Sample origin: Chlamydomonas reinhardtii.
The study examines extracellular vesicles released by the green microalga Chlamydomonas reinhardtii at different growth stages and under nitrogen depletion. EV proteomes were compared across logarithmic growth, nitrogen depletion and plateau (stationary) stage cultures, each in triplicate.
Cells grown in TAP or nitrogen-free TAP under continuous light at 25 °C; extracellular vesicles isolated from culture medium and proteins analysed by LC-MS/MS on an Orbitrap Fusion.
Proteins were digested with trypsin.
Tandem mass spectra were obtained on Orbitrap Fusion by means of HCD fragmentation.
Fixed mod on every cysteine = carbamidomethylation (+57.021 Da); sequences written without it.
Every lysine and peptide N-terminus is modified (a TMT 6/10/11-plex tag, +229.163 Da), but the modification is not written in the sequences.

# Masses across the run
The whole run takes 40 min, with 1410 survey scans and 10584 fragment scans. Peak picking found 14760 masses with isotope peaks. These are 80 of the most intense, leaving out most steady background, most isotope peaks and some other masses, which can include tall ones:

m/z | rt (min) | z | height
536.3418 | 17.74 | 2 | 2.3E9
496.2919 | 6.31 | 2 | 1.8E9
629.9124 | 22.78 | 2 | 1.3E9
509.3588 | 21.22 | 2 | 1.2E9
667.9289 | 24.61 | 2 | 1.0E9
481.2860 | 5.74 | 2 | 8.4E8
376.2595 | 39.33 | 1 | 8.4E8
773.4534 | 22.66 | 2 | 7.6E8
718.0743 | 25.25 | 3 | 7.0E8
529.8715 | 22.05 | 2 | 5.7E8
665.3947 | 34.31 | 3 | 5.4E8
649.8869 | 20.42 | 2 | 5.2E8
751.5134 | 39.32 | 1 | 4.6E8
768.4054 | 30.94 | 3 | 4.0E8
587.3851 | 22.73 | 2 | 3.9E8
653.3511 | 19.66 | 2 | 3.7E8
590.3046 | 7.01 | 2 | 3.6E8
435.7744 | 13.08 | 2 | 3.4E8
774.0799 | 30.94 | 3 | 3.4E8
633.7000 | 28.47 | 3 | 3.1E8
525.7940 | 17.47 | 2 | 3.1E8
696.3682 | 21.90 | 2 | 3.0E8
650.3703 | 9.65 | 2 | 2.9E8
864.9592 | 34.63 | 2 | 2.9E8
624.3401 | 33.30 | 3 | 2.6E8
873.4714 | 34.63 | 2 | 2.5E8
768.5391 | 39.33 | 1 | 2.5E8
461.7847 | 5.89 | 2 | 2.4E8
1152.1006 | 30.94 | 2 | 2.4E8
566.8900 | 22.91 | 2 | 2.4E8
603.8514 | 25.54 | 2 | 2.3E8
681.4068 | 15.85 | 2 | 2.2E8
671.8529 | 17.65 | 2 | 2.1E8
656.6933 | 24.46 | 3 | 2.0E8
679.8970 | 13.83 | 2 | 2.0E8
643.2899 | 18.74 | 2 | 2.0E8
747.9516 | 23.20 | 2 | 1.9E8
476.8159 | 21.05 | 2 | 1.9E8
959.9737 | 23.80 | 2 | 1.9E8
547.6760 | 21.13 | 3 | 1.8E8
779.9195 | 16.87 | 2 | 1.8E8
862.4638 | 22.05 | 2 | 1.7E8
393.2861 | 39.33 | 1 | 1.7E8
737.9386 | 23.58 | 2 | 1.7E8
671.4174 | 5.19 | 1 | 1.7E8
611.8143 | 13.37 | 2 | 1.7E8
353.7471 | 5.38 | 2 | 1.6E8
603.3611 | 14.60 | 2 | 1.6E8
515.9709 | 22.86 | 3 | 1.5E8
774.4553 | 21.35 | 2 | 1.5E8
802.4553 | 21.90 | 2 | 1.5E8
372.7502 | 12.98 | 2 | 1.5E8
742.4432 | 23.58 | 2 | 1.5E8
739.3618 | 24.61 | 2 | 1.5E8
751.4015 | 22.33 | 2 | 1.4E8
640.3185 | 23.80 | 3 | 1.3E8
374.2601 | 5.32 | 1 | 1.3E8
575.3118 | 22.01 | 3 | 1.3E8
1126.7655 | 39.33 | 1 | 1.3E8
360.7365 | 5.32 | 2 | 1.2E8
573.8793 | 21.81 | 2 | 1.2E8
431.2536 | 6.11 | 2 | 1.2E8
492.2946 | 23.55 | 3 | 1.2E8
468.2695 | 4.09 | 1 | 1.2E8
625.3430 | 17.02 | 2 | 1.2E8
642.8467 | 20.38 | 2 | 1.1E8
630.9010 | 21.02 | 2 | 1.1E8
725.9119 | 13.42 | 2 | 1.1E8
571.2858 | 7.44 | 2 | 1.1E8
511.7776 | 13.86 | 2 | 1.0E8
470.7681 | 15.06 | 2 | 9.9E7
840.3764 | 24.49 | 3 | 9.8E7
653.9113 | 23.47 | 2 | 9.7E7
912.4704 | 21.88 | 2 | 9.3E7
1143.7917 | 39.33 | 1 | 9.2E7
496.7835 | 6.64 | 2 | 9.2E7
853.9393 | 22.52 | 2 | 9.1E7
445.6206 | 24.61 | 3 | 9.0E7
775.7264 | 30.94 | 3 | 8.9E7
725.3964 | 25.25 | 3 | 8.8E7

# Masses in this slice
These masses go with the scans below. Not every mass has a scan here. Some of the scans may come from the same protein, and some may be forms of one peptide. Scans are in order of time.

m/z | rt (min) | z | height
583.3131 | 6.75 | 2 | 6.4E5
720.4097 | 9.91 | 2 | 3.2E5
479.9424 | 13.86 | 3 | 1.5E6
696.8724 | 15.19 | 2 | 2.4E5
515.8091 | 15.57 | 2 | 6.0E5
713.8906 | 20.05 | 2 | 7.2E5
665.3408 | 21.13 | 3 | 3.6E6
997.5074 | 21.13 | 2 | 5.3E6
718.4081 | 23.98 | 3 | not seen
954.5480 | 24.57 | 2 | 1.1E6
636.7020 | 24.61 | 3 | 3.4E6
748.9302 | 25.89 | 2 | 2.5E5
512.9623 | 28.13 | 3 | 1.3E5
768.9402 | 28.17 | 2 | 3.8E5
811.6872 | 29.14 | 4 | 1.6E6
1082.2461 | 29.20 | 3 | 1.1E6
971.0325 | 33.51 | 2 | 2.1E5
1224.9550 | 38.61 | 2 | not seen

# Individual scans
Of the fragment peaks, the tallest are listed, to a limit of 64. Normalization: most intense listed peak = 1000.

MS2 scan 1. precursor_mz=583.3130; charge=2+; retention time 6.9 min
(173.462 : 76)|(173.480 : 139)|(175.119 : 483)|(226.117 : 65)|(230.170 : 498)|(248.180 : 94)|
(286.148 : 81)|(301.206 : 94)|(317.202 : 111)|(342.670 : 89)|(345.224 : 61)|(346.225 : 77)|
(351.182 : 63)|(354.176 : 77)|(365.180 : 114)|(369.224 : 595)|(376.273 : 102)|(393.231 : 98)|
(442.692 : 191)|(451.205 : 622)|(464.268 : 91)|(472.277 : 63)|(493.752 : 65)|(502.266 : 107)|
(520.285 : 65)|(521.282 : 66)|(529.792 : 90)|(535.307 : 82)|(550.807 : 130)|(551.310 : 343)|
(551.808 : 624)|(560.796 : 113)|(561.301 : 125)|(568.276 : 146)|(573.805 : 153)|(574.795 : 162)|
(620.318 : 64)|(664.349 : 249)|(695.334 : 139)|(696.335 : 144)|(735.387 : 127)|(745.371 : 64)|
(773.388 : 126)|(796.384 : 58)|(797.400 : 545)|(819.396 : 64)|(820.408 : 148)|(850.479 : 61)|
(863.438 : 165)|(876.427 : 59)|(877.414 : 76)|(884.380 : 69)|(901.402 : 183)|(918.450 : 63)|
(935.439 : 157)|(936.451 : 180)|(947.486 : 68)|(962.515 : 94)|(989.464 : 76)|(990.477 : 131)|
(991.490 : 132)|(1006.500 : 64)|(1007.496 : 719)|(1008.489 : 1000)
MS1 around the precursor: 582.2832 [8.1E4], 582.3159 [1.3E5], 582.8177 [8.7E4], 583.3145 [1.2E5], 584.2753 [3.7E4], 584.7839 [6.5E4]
Interpreted peaks:
175.119 y1
230.170 cleaved tag
286.148 y2-NH3
342.670 y6-H2O²⁺
393.231 b1
464.268 b2
502.266 y4
535.307 b3
574.795 precursor-NH3²⁺
664.349 b4
735.387 b5
773.388 y7
863.438 b6
991.490 b7
Top candidate: YAAEAQQR (99%)
Source protein: Uncharacterized protein (CHLRE_12g558600v5, A0A2K3D5P3)

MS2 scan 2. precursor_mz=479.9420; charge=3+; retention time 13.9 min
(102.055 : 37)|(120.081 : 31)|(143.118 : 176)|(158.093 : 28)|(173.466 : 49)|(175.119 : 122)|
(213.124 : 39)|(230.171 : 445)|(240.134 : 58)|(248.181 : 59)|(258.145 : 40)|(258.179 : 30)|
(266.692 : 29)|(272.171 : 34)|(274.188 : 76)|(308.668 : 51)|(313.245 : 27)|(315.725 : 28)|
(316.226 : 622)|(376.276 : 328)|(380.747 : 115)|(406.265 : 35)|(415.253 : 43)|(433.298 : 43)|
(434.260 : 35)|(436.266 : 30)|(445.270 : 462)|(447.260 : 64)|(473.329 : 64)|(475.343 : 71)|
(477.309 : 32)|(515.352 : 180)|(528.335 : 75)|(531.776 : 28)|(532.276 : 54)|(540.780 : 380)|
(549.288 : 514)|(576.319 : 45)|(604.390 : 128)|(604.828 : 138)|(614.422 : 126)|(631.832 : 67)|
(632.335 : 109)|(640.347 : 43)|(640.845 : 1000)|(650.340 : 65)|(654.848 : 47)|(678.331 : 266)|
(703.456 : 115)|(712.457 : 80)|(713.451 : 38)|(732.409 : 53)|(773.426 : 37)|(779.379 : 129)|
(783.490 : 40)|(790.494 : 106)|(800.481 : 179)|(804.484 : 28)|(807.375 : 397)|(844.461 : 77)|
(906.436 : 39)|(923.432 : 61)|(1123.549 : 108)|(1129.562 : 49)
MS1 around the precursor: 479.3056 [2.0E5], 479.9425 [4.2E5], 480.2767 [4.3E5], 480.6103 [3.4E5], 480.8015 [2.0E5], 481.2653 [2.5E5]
Interpreted peaks:
102.055 Imm-E
120.081 Imm-F
230.171 cleaved tag
258.179 y2-NH3²⁺
266.692 y2²⁺
316.226 y3²⁺
376.276 y1
380.747 y4²⁺
406.265 a2
434.260 b2
436.266 y5-H2O²⁺
445.270 y5²⁺
515.352 y2-NH3
531.776 b7²⁺
549.288 b3
576.319 y7²⁺
614.422 y3-NH3
650.340 a4
678.331 b4
779.379 a5
807.375 b5
906.436 b6
Top candidate: GFDEEVRK (99%)
Source protein: glutathione-disulfide reductase (CHLRE_09g396252v5, A0A2K3DEK4)

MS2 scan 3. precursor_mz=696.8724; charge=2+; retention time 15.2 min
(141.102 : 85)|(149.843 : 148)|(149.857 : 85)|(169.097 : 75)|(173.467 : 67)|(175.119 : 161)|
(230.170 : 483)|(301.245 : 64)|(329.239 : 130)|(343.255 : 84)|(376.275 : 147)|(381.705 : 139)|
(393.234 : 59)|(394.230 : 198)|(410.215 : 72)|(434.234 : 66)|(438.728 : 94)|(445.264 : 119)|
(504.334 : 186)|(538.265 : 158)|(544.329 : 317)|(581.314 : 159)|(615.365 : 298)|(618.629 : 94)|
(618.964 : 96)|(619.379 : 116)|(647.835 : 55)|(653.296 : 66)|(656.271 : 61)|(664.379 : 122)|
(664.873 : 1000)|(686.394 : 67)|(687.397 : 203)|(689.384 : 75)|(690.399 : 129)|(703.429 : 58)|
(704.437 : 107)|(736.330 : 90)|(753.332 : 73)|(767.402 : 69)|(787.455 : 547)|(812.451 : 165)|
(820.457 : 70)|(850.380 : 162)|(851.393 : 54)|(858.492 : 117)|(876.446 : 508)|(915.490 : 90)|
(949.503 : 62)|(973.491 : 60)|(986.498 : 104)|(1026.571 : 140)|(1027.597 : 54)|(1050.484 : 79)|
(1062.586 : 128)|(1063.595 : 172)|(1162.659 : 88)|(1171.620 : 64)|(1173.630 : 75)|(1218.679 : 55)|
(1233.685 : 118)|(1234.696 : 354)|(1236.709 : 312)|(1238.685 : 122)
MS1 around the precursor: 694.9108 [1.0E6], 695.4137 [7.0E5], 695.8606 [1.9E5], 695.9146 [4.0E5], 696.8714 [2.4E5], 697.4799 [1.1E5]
Interpreted peaks:
175.119 y1
230.170 cleaved tag
343.255 b1
664.873 precursor-CH4SO²⁺
736.330 y6
850.380 y8
915.490 b7
1050.484 y10
Top candidate: ILSGGEEGM(ox)VR (90%)
Source protein: Cilia- and flagella-associated protein 52 (CFAP52, A8ILK1)

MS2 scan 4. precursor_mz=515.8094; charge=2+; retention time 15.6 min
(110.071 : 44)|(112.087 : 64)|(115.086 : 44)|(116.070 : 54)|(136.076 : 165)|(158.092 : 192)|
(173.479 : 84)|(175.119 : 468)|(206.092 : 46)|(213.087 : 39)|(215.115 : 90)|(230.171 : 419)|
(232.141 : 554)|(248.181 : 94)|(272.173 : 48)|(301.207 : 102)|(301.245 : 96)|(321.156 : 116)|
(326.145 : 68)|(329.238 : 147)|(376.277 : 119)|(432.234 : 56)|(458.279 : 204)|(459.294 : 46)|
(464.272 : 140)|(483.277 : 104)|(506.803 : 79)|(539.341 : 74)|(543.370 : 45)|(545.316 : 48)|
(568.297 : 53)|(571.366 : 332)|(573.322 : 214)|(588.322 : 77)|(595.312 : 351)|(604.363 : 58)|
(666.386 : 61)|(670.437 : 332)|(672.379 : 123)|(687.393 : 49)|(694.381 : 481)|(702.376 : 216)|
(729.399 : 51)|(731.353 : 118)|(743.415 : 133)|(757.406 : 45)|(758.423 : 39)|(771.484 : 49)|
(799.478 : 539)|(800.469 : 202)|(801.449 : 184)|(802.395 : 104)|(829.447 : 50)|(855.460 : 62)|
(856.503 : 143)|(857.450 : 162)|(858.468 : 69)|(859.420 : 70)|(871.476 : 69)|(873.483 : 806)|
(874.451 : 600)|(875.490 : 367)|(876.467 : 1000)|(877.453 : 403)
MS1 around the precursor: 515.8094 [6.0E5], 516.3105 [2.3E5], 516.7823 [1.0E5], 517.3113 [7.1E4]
Interpreted peaks:
112.087 Imm-R-NH3
158.092 y1-NH3
175.119 y1
215.115 y2-NH3
230.171 cleaved tag
232.141 y2
301.245 a1
329.238 b1
458.279 b2
506.803 precursor-H2O²⁺
543.370 a3
571.366 b3
670.437 b4
702.376 y6
771.484 a5
799.478 b5
856.503 b6
Top candidate: VELVEGR (99%)
Source protein: glutathione-disulfide reductase (CHLRE_09g396252v5, A0A2K3DEK4)

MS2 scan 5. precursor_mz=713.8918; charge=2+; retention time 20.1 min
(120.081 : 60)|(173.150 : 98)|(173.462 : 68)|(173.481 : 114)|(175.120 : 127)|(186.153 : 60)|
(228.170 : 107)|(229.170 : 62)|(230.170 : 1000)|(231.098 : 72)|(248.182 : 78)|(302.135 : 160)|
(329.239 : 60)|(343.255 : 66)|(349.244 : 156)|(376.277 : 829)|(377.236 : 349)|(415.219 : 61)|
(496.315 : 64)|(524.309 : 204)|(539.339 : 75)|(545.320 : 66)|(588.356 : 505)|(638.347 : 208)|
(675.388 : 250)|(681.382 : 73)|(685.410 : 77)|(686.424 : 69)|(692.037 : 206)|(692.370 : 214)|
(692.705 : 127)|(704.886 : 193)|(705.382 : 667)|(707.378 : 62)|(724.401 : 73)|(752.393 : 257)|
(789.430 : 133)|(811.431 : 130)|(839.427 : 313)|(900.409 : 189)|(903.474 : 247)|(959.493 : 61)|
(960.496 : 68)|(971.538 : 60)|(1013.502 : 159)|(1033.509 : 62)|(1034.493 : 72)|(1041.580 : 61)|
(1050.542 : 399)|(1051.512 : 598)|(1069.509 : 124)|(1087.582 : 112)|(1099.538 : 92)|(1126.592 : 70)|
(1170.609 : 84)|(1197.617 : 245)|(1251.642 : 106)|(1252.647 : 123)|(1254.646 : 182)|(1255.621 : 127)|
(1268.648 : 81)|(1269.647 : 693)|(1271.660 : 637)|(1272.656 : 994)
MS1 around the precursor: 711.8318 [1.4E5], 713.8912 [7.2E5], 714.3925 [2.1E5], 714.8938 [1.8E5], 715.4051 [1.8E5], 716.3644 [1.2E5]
Interpreted peaks:
120.081 Imm-F
230.170 cleaved tag
349.244 a1
376.277 y1
377.236 b1
496.315 a2
524.309 b2
588.356 y3
638.347 b3
675.388 y4
704.886 precursor-H2O²⁺
705.382 precursor-NH3²⁺
724.401 a4
752.393 b4
789.430 y5
811.431 a5
839.427 b5
903.474 y6
1050.542 y7
1051.512 b7
Top candidate: FFNNSPDK (99%)
Source protein: Cilia- and flagella-associated protein 52 (CFAP52, A8ILK1)

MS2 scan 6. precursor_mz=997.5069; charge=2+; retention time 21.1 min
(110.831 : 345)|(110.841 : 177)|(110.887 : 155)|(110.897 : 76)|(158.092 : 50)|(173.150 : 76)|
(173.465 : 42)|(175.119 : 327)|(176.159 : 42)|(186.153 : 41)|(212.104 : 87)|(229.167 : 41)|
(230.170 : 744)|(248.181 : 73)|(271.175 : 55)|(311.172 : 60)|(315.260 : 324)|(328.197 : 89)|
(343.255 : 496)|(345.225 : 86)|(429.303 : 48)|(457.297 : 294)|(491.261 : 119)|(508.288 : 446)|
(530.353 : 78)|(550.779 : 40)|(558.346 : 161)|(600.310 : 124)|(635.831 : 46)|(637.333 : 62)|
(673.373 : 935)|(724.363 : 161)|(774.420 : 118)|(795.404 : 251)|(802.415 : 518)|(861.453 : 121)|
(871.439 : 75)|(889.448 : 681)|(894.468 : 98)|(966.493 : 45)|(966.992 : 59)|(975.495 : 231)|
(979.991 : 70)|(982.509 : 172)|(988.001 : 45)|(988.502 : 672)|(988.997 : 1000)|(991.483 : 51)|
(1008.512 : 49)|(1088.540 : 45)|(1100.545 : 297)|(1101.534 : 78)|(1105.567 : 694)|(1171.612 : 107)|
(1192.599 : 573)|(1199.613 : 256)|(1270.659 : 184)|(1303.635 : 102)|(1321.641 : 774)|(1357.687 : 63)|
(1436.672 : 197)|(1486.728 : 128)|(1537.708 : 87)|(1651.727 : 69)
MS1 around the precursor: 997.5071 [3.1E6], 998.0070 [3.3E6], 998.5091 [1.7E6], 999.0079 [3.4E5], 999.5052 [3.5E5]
Interpreted peaks:
158.092 y1-NH3
175.119 y1
212.104 int(PN)
230.170 cleaved tag
271.175 y2-NH3
311.172 int(PNV)
315.260 a1
328.197 y3-NH3
343.255 b1
345.225 y3
429.303 a2
457.297 b2
491.261 y4-NH3
508.288 y4
530.353 a3
558.346 b3
637.333 y5
673.373 b4
724.363 y6
774.420 a5
795.404 y7
802.415 b5
861.453 a6
871.439 b6-H2O
889.448 b6
894.468 y8
988.502 precursor-H2O²⁺
988.997 precursor-NH3²⁺
991.483 y9-NH3
1008.512 y9
1088.540 y10-NH3
1100.545 b8
1105.567 y10
1171.612 a9
1192.599 y11
1199.613 b9
1270.659 b10
1303.635 y12-H2O
1321.641 y12
1357.687 b11
1436.672 y13
1486.728 b12
1537.708 y14
Top candidate: LNTDESPNVASEYGIR (99%)
Source protein: Thioredoxin M-type, chloroplastic (TRXM, P23400)

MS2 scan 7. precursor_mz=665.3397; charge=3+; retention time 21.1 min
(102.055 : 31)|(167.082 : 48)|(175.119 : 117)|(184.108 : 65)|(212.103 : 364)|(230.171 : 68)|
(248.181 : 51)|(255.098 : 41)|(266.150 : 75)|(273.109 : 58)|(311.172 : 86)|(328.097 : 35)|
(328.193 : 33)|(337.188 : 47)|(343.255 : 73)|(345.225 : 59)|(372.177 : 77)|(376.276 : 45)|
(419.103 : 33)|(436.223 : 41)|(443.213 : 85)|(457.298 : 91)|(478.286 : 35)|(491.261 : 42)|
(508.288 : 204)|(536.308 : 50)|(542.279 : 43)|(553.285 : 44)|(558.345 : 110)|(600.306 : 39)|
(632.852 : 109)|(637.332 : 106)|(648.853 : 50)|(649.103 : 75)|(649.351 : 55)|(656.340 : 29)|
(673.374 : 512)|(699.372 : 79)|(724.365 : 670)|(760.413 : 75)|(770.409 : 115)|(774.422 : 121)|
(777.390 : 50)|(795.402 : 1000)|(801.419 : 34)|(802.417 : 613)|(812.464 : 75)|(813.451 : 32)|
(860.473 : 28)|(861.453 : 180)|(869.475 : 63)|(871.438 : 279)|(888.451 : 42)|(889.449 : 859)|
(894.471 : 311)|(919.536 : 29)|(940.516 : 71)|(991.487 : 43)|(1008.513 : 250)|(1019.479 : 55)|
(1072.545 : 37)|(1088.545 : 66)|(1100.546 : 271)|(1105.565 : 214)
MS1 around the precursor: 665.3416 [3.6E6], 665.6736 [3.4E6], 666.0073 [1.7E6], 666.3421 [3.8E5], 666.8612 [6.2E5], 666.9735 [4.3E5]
The same neutral mass as scan 6, at another charge and at about the same time. Shared peaks include scan 6's y3, y4, y5, y6, y7, y8, y9 and y10.
Interpreted peaks:
102.055 Imm-E
175.119 y1
184.108 int(PN-CO)
212.103 int(PN)
230.171 cleaved tag
311.172 int(PNV)
343.255 b1
345.225 y3
457.298 b2
491.261 y4-NH3
508.288 y4
553.285 y10²⁺
558.345 b3
637.332 y5
656.340 b4-NH3
673.374 b4
724.365 y6
774.422 a5
777.390 y7-H2O
795.402 y7
802.417 b5
861.453 a6
871.438 b6-H2O
889.449 b6
894.471 y8
991.487 y9-NH3
1008.513 y9
1072.545 a8
1088.545 y10-NH3
1100.546 b8
1105.565 y10
Top candidate: LNTDESPNVASEYGIR (99%)
Source protein: Thioredoxin M-type, chloroplastic (TRXM, P23400)

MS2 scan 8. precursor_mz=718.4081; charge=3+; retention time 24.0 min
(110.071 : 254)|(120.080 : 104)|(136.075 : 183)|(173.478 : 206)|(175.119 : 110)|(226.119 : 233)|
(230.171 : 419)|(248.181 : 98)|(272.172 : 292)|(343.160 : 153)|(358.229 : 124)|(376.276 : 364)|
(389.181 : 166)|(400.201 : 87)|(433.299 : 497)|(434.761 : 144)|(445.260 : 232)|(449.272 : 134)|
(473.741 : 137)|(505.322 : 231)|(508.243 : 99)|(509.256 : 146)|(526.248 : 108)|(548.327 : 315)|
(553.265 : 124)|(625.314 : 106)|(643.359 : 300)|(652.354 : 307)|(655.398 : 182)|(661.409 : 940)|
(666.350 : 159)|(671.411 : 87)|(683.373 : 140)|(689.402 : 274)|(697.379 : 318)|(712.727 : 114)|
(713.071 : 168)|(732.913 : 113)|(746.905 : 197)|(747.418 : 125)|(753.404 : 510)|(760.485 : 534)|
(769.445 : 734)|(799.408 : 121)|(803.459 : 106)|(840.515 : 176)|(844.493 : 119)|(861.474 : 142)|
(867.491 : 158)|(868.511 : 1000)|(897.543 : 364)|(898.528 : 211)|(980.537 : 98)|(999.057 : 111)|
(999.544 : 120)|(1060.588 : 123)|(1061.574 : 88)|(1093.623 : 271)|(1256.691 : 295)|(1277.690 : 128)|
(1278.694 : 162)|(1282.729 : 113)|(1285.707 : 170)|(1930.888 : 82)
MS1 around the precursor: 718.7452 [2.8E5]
Interpreted peaks:
110.071 Imm-H
136.075 Imm-Y
226.119 int(PQ)
230.171 cleaved tag
358.229 b1
376.276 y1
389.181 int(PQY)
400.201 int(YHV)
433.299 y2
445.260 b2
449.272 y6²⁺
548.327 y3
625.314 int(PQYHV)
643.359 y9²⁺
655.398 b4
661.409 y4
697.379 b10²⁺
712.727 precursor-NH3³⁺
746.905 b11²⁺
760.485 y5
769.445 b5
803.459 b12²⁺
840.515 a6
868.511 b6
897.543 y6
1060.588 y7
1093.623 b8
1256.691 b9
1285.707 y9
Top candidate: QSPINVPQYHVLDGK (99%)
Source protein: Carbonic anhydrase 2 (CAH2, P24258)

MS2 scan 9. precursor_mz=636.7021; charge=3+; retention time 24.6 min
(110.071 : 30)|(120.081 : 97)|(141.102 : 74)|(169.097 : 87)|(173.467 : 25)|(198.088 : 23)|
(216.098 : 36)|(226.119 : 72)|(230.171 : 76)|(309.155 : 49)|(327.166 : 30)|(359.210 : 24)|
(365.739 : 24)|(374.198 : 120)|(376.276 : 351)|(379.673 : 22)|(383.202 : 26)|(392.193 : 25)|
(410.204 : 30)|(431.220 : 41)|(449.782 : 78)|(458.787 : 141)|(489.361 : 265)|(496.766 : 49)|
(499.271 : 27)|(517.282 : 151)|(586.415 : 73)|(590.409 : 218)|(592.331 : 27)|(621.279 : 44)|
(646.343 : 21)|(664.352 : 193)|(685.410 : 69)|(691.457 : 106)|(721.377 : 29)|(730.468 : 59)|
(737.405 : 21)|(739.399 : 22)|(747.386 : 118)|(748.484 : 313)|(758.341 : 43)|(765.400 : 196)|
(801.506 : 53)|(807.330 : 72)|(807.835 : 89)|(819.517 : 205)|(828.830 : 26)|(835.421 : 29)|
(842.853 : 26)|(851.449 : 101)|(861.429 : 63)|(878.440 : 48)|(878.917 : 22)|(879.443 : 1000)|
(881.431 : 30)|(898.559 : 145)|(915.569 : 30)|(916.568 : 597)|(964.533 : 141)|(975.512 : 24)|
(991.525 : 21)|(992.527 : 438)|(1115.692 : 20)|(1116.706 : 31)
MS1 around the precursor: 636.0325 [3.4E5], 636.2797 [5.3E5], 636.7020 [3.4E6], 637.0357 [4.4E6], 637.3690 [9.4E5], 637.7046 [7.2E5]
Interpreted peaks:
120.081 Imm-F
141.102 int(PA-CO)
169.097 int(PA)
198.088 int(TN-H2O)
216.098 int(TN)
226.119 int(PAG)
230.171 cleaved tag
327.166 int(PAGT)
359.210 b1
365.739 y5-H2O²⁺
376.276 y1
449.782 y7-H2O²⁺
458.787 y7²⁺
489.361 y2
499.271 b3-H2O
517.282 b3
590.409 y3
646.343 b4-H2O
664.352 b4
691.457 y4
730.468 y5-H2O
737.405 a5
747.386 b5-H2O
748.484 y5
765.400 b5
801.506 y6-H2O
819.517 y6
851.449 a6
861.429 b6-H2O
879.443 b6
898.559 y7-H2O
916.568 y7
964.533 a7
992.527 b7
Top candidate: EGTFTNLPAGTTIK (99%)
Source protein: Carbonic anhydrase 2 (CAH2, P24258)

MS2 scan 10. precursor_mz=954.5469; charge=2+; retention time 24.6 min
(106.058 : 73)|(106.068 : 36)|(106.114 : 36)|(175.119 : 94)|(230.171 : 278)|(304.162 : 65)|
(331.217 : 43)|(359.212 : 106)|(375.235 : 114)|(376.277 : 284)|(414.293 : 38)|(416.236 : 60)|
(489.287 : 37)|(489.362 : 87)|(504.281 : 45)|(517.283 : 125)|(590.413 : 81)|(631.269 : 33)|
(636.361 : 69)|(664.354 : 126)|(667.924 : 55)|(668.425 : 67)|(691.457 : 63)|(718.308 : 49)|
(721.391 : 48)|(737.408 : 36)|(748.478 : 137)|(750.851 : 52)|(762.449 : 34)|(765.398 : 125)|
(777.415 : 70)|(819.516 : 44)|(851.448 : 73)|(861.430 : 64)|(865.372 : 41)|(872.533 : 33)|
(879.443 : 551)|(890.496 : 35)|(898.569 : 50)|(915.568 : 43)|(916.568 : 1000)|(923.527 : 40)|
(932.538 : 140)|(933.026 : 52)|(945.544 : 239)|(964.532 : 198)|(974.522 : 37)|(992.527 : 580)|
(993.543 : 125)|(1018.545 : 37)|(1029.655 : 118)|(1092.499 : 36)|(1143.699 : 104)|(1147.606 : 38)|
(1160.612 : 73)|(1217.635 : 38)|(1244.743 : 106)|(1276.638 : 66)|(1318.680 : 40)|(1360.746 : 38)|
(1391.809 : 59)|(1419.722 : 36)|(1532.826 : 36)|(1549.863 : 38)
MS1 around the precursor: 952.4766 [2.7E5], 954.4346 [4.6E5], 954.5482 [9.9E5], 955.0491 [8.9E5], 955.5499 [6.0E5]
The same neutral mass as scan 9, in a different charge state and at about the same time. Shared peaks include scan 9's b7, y1, y2, y3, y4, y5, y6 and y7.
Interpreted peaks:
230.171 cleaved tag
331.217 a1
359.212 b1
376.277 y1
416.236 b2
489.287 a3
489.362 y2
517.283 b3
590.413 y3
636.361 a4
664.354 b4
691.457 y4
737.408 a5
748.478 y5
765.398 b5
819.516 y6
851.448 a6
861.430 b6-H2O
879.443 b6
898.569 y7-H2O
916.568 y7
945.544 precursor-H2O²⁺
964.532 a7
974.522 b7-H2O
992.527 b7
1029.655 y8
1143.699 y9
1160.612 b9
1217.635 b10
1244.743 y10
1318.680 b11
1391.809 y11
1419.722 b12
1532.826 b13
1549.863 y13
Top candidate: EGTFTNLPAGTTIK (99%)
Source protein: Carbonic anhydrase 2 (CAH2, P24258)

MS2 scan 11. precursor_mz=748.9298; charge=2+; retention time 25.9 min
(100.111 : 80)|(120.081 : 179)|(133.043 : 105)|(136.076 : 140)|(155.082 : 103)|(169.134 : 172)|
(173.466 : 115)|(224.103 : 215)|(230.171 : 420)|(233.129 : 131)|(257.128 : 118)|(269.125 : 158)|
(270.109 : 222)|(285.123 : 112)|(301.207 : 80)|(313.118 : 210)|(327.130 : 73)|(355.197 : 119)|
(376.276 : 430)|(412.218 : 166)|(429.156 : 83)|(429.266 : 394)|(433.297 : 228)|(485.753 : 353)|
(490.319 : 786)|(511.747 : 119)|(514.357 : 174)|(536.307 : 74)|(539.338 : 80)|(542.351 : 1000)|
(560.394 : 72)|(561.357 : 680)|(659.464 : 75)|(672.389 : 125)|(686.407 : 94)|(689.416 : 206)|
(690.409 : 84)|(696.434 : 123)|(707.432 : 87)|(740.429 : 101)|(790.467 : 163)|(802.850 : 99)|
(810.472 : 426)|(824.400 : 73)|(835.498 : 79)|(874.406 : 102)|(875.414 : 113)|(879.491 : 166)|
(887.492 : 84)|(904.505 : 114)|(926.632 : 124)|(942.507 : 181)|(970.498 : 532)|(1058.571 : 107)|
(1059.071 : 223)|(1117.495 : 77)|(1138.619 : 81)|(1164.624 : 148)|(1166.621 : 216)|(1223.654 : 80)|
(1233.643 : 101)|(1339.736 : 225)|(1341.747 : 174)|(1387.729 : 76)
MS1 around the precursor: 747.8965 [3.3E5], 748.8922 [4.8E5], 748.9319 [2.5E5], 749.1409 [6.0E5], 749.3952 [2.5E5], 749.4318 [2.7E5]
Interpreted peaks:
120.081 Imm-F
136.076 Imm-Y
230.171 cleaved tag
376.276 y1
539.338 y2
686.407 y3
740.429 precursor-NH3²⁺
Top candidate: NEGPLAFYK (90%)
Source protein: Uncharacterized protein (CHLRE_06g278750v5, A8J1X0)

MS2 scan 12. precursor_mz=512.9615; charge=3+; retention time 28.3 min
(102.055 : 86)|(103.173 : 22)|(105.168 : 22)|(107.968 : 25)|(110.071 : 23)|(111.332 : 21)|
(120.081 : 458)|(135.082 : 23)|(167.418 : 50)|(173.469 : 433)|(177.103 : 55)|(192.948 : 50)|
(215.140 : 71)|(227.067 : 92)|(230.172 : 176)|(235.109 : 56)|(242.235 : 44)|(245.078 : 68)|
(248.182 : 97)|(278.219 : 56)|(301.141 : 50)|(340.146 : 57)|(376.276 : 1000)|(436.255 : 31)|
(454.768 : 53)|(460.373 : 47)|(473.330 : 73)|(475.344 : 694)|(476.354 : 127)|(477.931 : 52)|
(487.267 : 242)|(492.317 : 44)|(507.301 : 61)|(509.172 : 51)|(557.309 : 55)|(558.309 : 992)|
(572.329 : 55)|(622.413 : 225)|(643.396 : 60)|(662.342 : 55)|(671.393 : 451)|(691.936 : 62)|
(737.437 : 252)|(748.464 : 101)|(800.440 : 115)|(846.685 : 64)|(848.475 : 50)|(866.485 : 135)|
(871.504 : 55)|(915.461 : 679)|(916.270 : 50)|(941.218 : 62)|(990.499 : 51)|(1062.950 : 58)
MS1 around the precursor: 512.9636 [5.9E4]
Interpreted peaks:
102.055 Imm-E
120.081 Imm-F
227.067 int(ED-H2O)
230.172 cleaved tag
245.078 int(ED)
376.276 y1
475.344 y2
487.267 b3
558.309 b4
622.413 y3
643.396 a5
671.393 b5
737.437 y4
800.440 b6
848.475 y5-H2O
866.485 y5
915.461 b7
Top candidate: DAAAIEDFVK (99%)
Source protein: phosphoribosylaminoimidazole carboxylase (CHLRE_12g503300v5, A8IJJ8)

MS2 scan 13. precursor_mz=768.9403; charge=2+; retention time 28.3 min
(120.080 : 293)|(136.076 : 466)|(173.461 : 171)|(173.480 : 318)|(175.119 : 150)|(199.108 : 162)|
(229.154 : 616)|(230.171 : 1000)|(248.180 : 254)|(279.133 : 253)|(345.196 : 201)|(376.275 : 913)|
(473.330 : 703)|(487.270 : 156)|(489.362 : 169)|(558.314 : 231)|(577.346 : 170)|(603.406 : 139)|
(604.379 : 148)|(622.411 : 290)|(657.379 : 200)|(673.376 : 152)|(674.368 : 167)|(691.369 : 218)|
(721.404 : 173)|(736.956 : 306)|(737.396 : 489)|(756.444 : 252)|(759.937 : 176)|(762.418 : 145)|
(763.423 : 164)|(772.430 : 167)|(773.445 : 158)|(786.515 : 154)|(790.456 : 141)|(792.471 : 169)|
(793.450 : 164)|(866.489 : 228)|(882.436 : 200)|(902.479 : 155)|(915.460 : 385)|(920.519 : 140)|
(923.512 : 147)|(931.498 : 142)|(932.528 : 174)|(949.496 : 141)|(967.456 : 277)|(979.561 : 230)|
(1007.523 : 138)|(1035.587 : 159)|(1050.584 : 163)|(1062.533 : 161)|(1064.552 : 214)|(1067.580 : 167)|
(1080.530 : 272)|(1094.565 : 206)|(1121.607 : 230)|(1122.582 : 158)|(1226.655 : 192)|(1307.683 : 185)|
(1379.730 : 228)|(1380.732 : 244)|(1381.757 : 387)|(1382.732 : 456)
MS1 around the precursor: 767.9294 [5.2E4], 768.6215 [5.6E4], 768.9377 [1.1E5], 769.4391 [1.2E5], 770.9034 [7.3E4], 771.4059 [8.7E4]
The same neutral mass as scan 12, in a different charge state and at about the same time. Recurring here: scan 12's b3, b4, b7, y1, y3 and y5.
Interpreted peaks:
120.080 Imm-F
230.171 cleaved tag
345.196 b1
376.275 y1
487.270 b3
558.314 b4
622.411 y3
759.937 precursor-H2O²⁺
866.489 y5
915.460 b7
979.561 y6
1062.533 b8
Top candidate: DAAAIEDFVK (99%)
Source protein: phosphoribosylaminoimidazole carboxylase (CHLRE_12g503300v5, A8IJJ8)

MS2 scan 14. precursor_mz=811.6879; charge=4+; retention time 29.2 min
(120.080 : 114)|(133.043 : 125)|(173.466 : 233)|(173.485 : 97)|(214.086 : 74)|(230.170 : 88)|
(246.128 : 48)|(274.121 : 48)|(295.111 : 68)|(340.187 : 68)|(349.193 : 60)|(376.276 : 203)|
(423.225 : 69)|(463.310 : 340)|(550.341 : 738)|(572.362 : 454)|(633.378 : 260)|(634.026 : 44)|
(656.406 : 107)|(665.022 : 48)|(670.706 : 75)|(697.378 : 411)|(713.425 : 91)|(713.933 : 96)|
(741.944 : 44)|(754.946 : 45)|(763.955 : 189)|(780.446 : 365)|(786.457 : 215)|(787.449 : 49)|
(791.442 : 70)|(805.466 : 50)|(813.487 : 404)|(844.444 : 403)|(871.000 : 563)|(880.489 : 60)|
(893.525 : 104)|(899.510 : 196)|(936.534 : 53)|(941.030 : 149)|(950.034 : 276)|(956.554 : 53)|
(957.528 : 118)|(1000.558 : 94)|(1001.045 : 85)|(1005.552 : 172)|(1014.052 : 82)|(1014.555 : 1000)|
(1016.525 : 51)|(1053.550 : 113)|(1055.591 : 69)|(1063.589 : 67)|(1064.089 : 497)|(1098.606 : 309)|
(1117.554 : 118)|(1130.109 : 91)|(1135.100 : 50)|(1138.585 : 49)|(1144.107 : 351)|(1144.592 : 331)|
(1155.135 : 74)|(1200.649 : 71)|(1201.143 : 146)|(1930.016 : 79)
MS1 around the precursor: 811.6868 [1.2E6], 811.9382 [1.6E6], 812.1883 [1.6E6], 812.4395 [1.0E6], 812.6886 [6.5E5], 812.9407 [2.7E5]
Interpreted peaks:
120.080 Imm-F
133.043 Imm-C(cam)
230.170 cleaved tag
246.128 int(CL-CO)
274.121 int(CL)
295.111 int(FM(ox))
340.187 y4-H2O²⁺
349.193 y4²⁺
376.276 y1
463.310 y2
550.341 y3
572.362 b6²⁺
633.378 y4-CH4SO
656.406 b8²⁺
697.378 y4
713.425 b9²⁺
713.933 b9²⁺ 13C
754.946 b10-H2O²⁺
763.955 b10²⁺
780.446 y5-CH4SO
786.457 b5
813.487 b11²⁺
844.444 y5
871.000 b12²⁺
893.525 y6-CH4SO
899.510 b13²⁺
941.030 b14-H2O²⁺
950.034 b14²⁺
957.528 y6
1005.552 b15-H2O²⁺
1014.555 b15²⁺
1064.089 b16²⁺
1117.554 y7
1135.100 b17-H2O²⁺
1144.107 b17²⁺
1200.649 b18²⁺
1201.143 b18²⁺ 13C
Top candidate: ITNIDKPANTVDGTEVCLFM(ox)SSK (99%)
Source protein: Pherophorin domain-containing protein (CHLRE_11g481600v5, A8J788)

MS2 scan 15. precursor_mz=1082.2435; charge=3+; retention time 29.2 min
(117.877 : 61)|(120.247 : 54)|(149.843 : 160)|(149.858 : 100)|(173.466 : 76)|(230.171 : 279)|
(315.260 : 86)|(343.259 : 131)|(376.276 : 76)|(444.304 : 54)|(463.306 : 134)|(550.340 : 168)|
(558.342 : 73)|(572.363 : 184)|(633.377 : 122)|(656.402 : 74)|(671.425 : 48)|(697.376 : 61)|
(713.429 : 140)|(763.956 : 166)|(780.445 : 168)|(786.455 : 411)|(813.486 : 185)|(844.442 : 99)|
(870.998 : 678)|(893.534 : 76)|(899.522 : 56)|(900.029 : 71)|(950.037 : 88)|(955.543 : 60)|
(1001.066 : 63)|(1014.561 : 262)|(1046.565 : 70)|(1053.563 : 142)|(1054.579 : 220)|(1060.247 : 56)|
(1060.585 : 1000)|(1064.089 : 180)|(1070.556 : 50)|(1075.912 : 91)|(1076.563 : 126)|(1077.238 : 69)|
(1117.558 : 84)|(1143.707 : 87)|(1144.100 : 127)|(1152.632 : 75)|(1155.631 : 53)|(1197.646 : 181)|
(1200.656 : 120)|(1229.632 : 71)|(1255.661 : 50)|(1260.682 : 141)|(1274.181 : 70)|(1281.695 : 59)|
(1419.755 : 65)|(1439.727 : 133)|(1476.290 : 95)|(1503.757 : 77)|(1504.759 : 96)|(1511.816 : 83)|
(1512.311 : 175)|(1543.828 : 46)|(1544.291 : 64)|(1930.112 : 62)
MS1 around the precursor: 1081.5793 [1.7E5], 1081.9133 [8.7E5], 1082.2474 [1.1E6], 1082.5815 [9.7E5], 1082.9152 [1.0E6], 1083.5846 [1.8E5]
Interpreted peaks:
230.171 cleaved tag
315.260 a1
343.259 b1
376.276 y1
444.304 b2
463.306 y2
550.340 y3
558.342 b3
572.363 b6²⁺
633.377 y4-CH4SO
656.402 b8²⁺
671.425 b4
697.376 y4
713.429 b9²⁺
763.956 b10²⁺
780.445 y5-CH4SO
786.455 b5
813.486 b11²⁺
844.442 y5
870.998 b12²⁺
893.534 y6-CH4SO
899.522 b13²⁺
900.029 b13²⁺ 13C
950.037 b14²⁺
1014.561 b15²⁺
1053.563 y7-CH4SO
1060.585 precursor-CH4SO³⁺
1064.089 b16²⁺
1075.912 precursor-H2O³⁺
1117.558 y7
1143.707 b6
1144.100 b17²⁺
1152.632 y8-CH4SO
1197.646 y18-CH4SO²⁺
1200.656 b18²⁺
1229.632 y18²⁺
1274.181 b19²⁺
1503.757 y11
1504.759 y11 13C
Top candidate: ITNIDKPANTVDGTEVCLFM(ox)SSK selected as M+1 (99%)
Source protein: Pherophorin domain-containing protein (CHLRE_11g481600v5, A8J788)

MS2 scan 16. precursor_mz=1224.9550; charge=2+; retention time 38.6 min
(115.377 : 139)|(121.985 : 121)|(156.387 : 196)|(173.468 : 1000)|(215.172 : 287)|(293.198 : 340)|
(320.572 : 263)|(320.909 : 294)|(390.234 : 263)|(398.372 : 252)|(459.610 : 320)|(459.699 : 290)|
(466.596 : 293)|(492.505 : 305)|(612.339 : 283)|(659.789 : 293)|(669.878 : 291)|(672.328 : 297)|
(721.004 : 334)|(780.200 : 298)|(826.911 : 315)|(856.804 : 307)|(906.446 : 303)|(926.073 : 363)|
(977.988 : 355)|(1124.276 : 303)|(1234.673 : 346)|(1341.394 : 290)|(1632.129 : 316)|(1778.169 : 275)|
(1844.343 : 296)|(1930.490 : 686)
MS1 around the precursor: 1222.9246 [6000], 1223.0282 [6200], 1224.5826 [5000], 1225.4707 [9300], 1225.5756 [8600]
Interpreted peaks: -
Top candidate: no reliable match

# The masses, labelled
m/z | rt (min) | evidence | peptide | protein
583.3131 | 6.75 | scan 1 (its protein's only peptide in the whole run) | YAAEAQQR | Uncharacterized protein (A0A2K3D5P3) (rests on one peptide)
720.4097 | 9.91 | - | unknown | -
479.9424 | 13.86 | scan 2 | GFDEEVRK | glutathione-disulfide reductase (A0A2K3DEK4)
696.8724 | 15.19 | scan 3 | ILSGGEEGM(ox)VR | CFAP52
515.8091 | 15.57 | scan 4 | VELVEGR | glutathione-disulfide reductase (A0A2K3DEK4)
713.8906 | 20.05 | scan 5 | FFNNSPDK | CFAP52
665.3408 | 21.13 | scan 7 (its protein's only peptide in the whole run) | LNTDESPNVASEYGIR | TRXM (rests on one peptide)
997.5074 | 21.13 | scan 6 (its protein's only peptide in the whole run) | LNTDESPNVASEYGIR | TRXM (rests on one peptide)
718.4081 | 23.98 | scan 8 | QSPINVPQYHVLDGK | CAH2
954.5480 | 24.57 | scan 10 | EGTFTNLPAGTTIK | CAH2
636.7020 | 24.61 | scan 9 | EGTFTNLPAGTTIK | CAH2
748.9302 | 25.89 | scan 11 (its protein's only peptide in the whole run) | NEGPLAFYK | Uncharacterized protein (A8J1X0) (rests on one peptide)
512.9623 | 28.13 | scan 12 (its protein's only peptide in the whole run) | DAAAIEDFVK | phosphoribosylaminoimidazole carboxylase (A8IJJ8) (rests on one peptide)
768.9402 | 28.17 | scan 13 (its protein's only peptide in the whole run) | DAAAIEDFVK | phosphoribosylaminoimidazole carboxylase (A8IJJ8) (rests on one peptide)
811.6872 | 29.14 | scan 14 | ITNIDKPANTVDGTEVCLFM(ox)SSK | Pherophorin domain-containing protein (A8J788)
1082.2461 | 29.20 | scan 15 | ITNIDKPANTVDGTEVCLFM(ox)SSK selected as M+1 | Pherophorin domain-containing protein (A8J788)
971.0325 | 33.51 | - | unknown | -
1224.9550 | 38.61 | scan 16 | unknown | -

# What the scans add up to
- Scans 2 and 4: 2 peptides of glutathione-disulfide reductase (CHLRE_09g396252v5, A0A2K3DEK4). These scans cover residues 160-166 and 257-264 of its 514 residues.
- Scans 3 and 5: 2 peptides of Cilia- and flagella-associated protein 52 (CFAP52, A8ILK1). These scans cover residues 155-162 and 422-432 of its 615 residues.
- Scans 8, 9 and 10: 2 peptides of Carbonic anhydrase 2 (CAH2, P24258). These scans cover residues 67-81 and 228-241 of its 380 residues.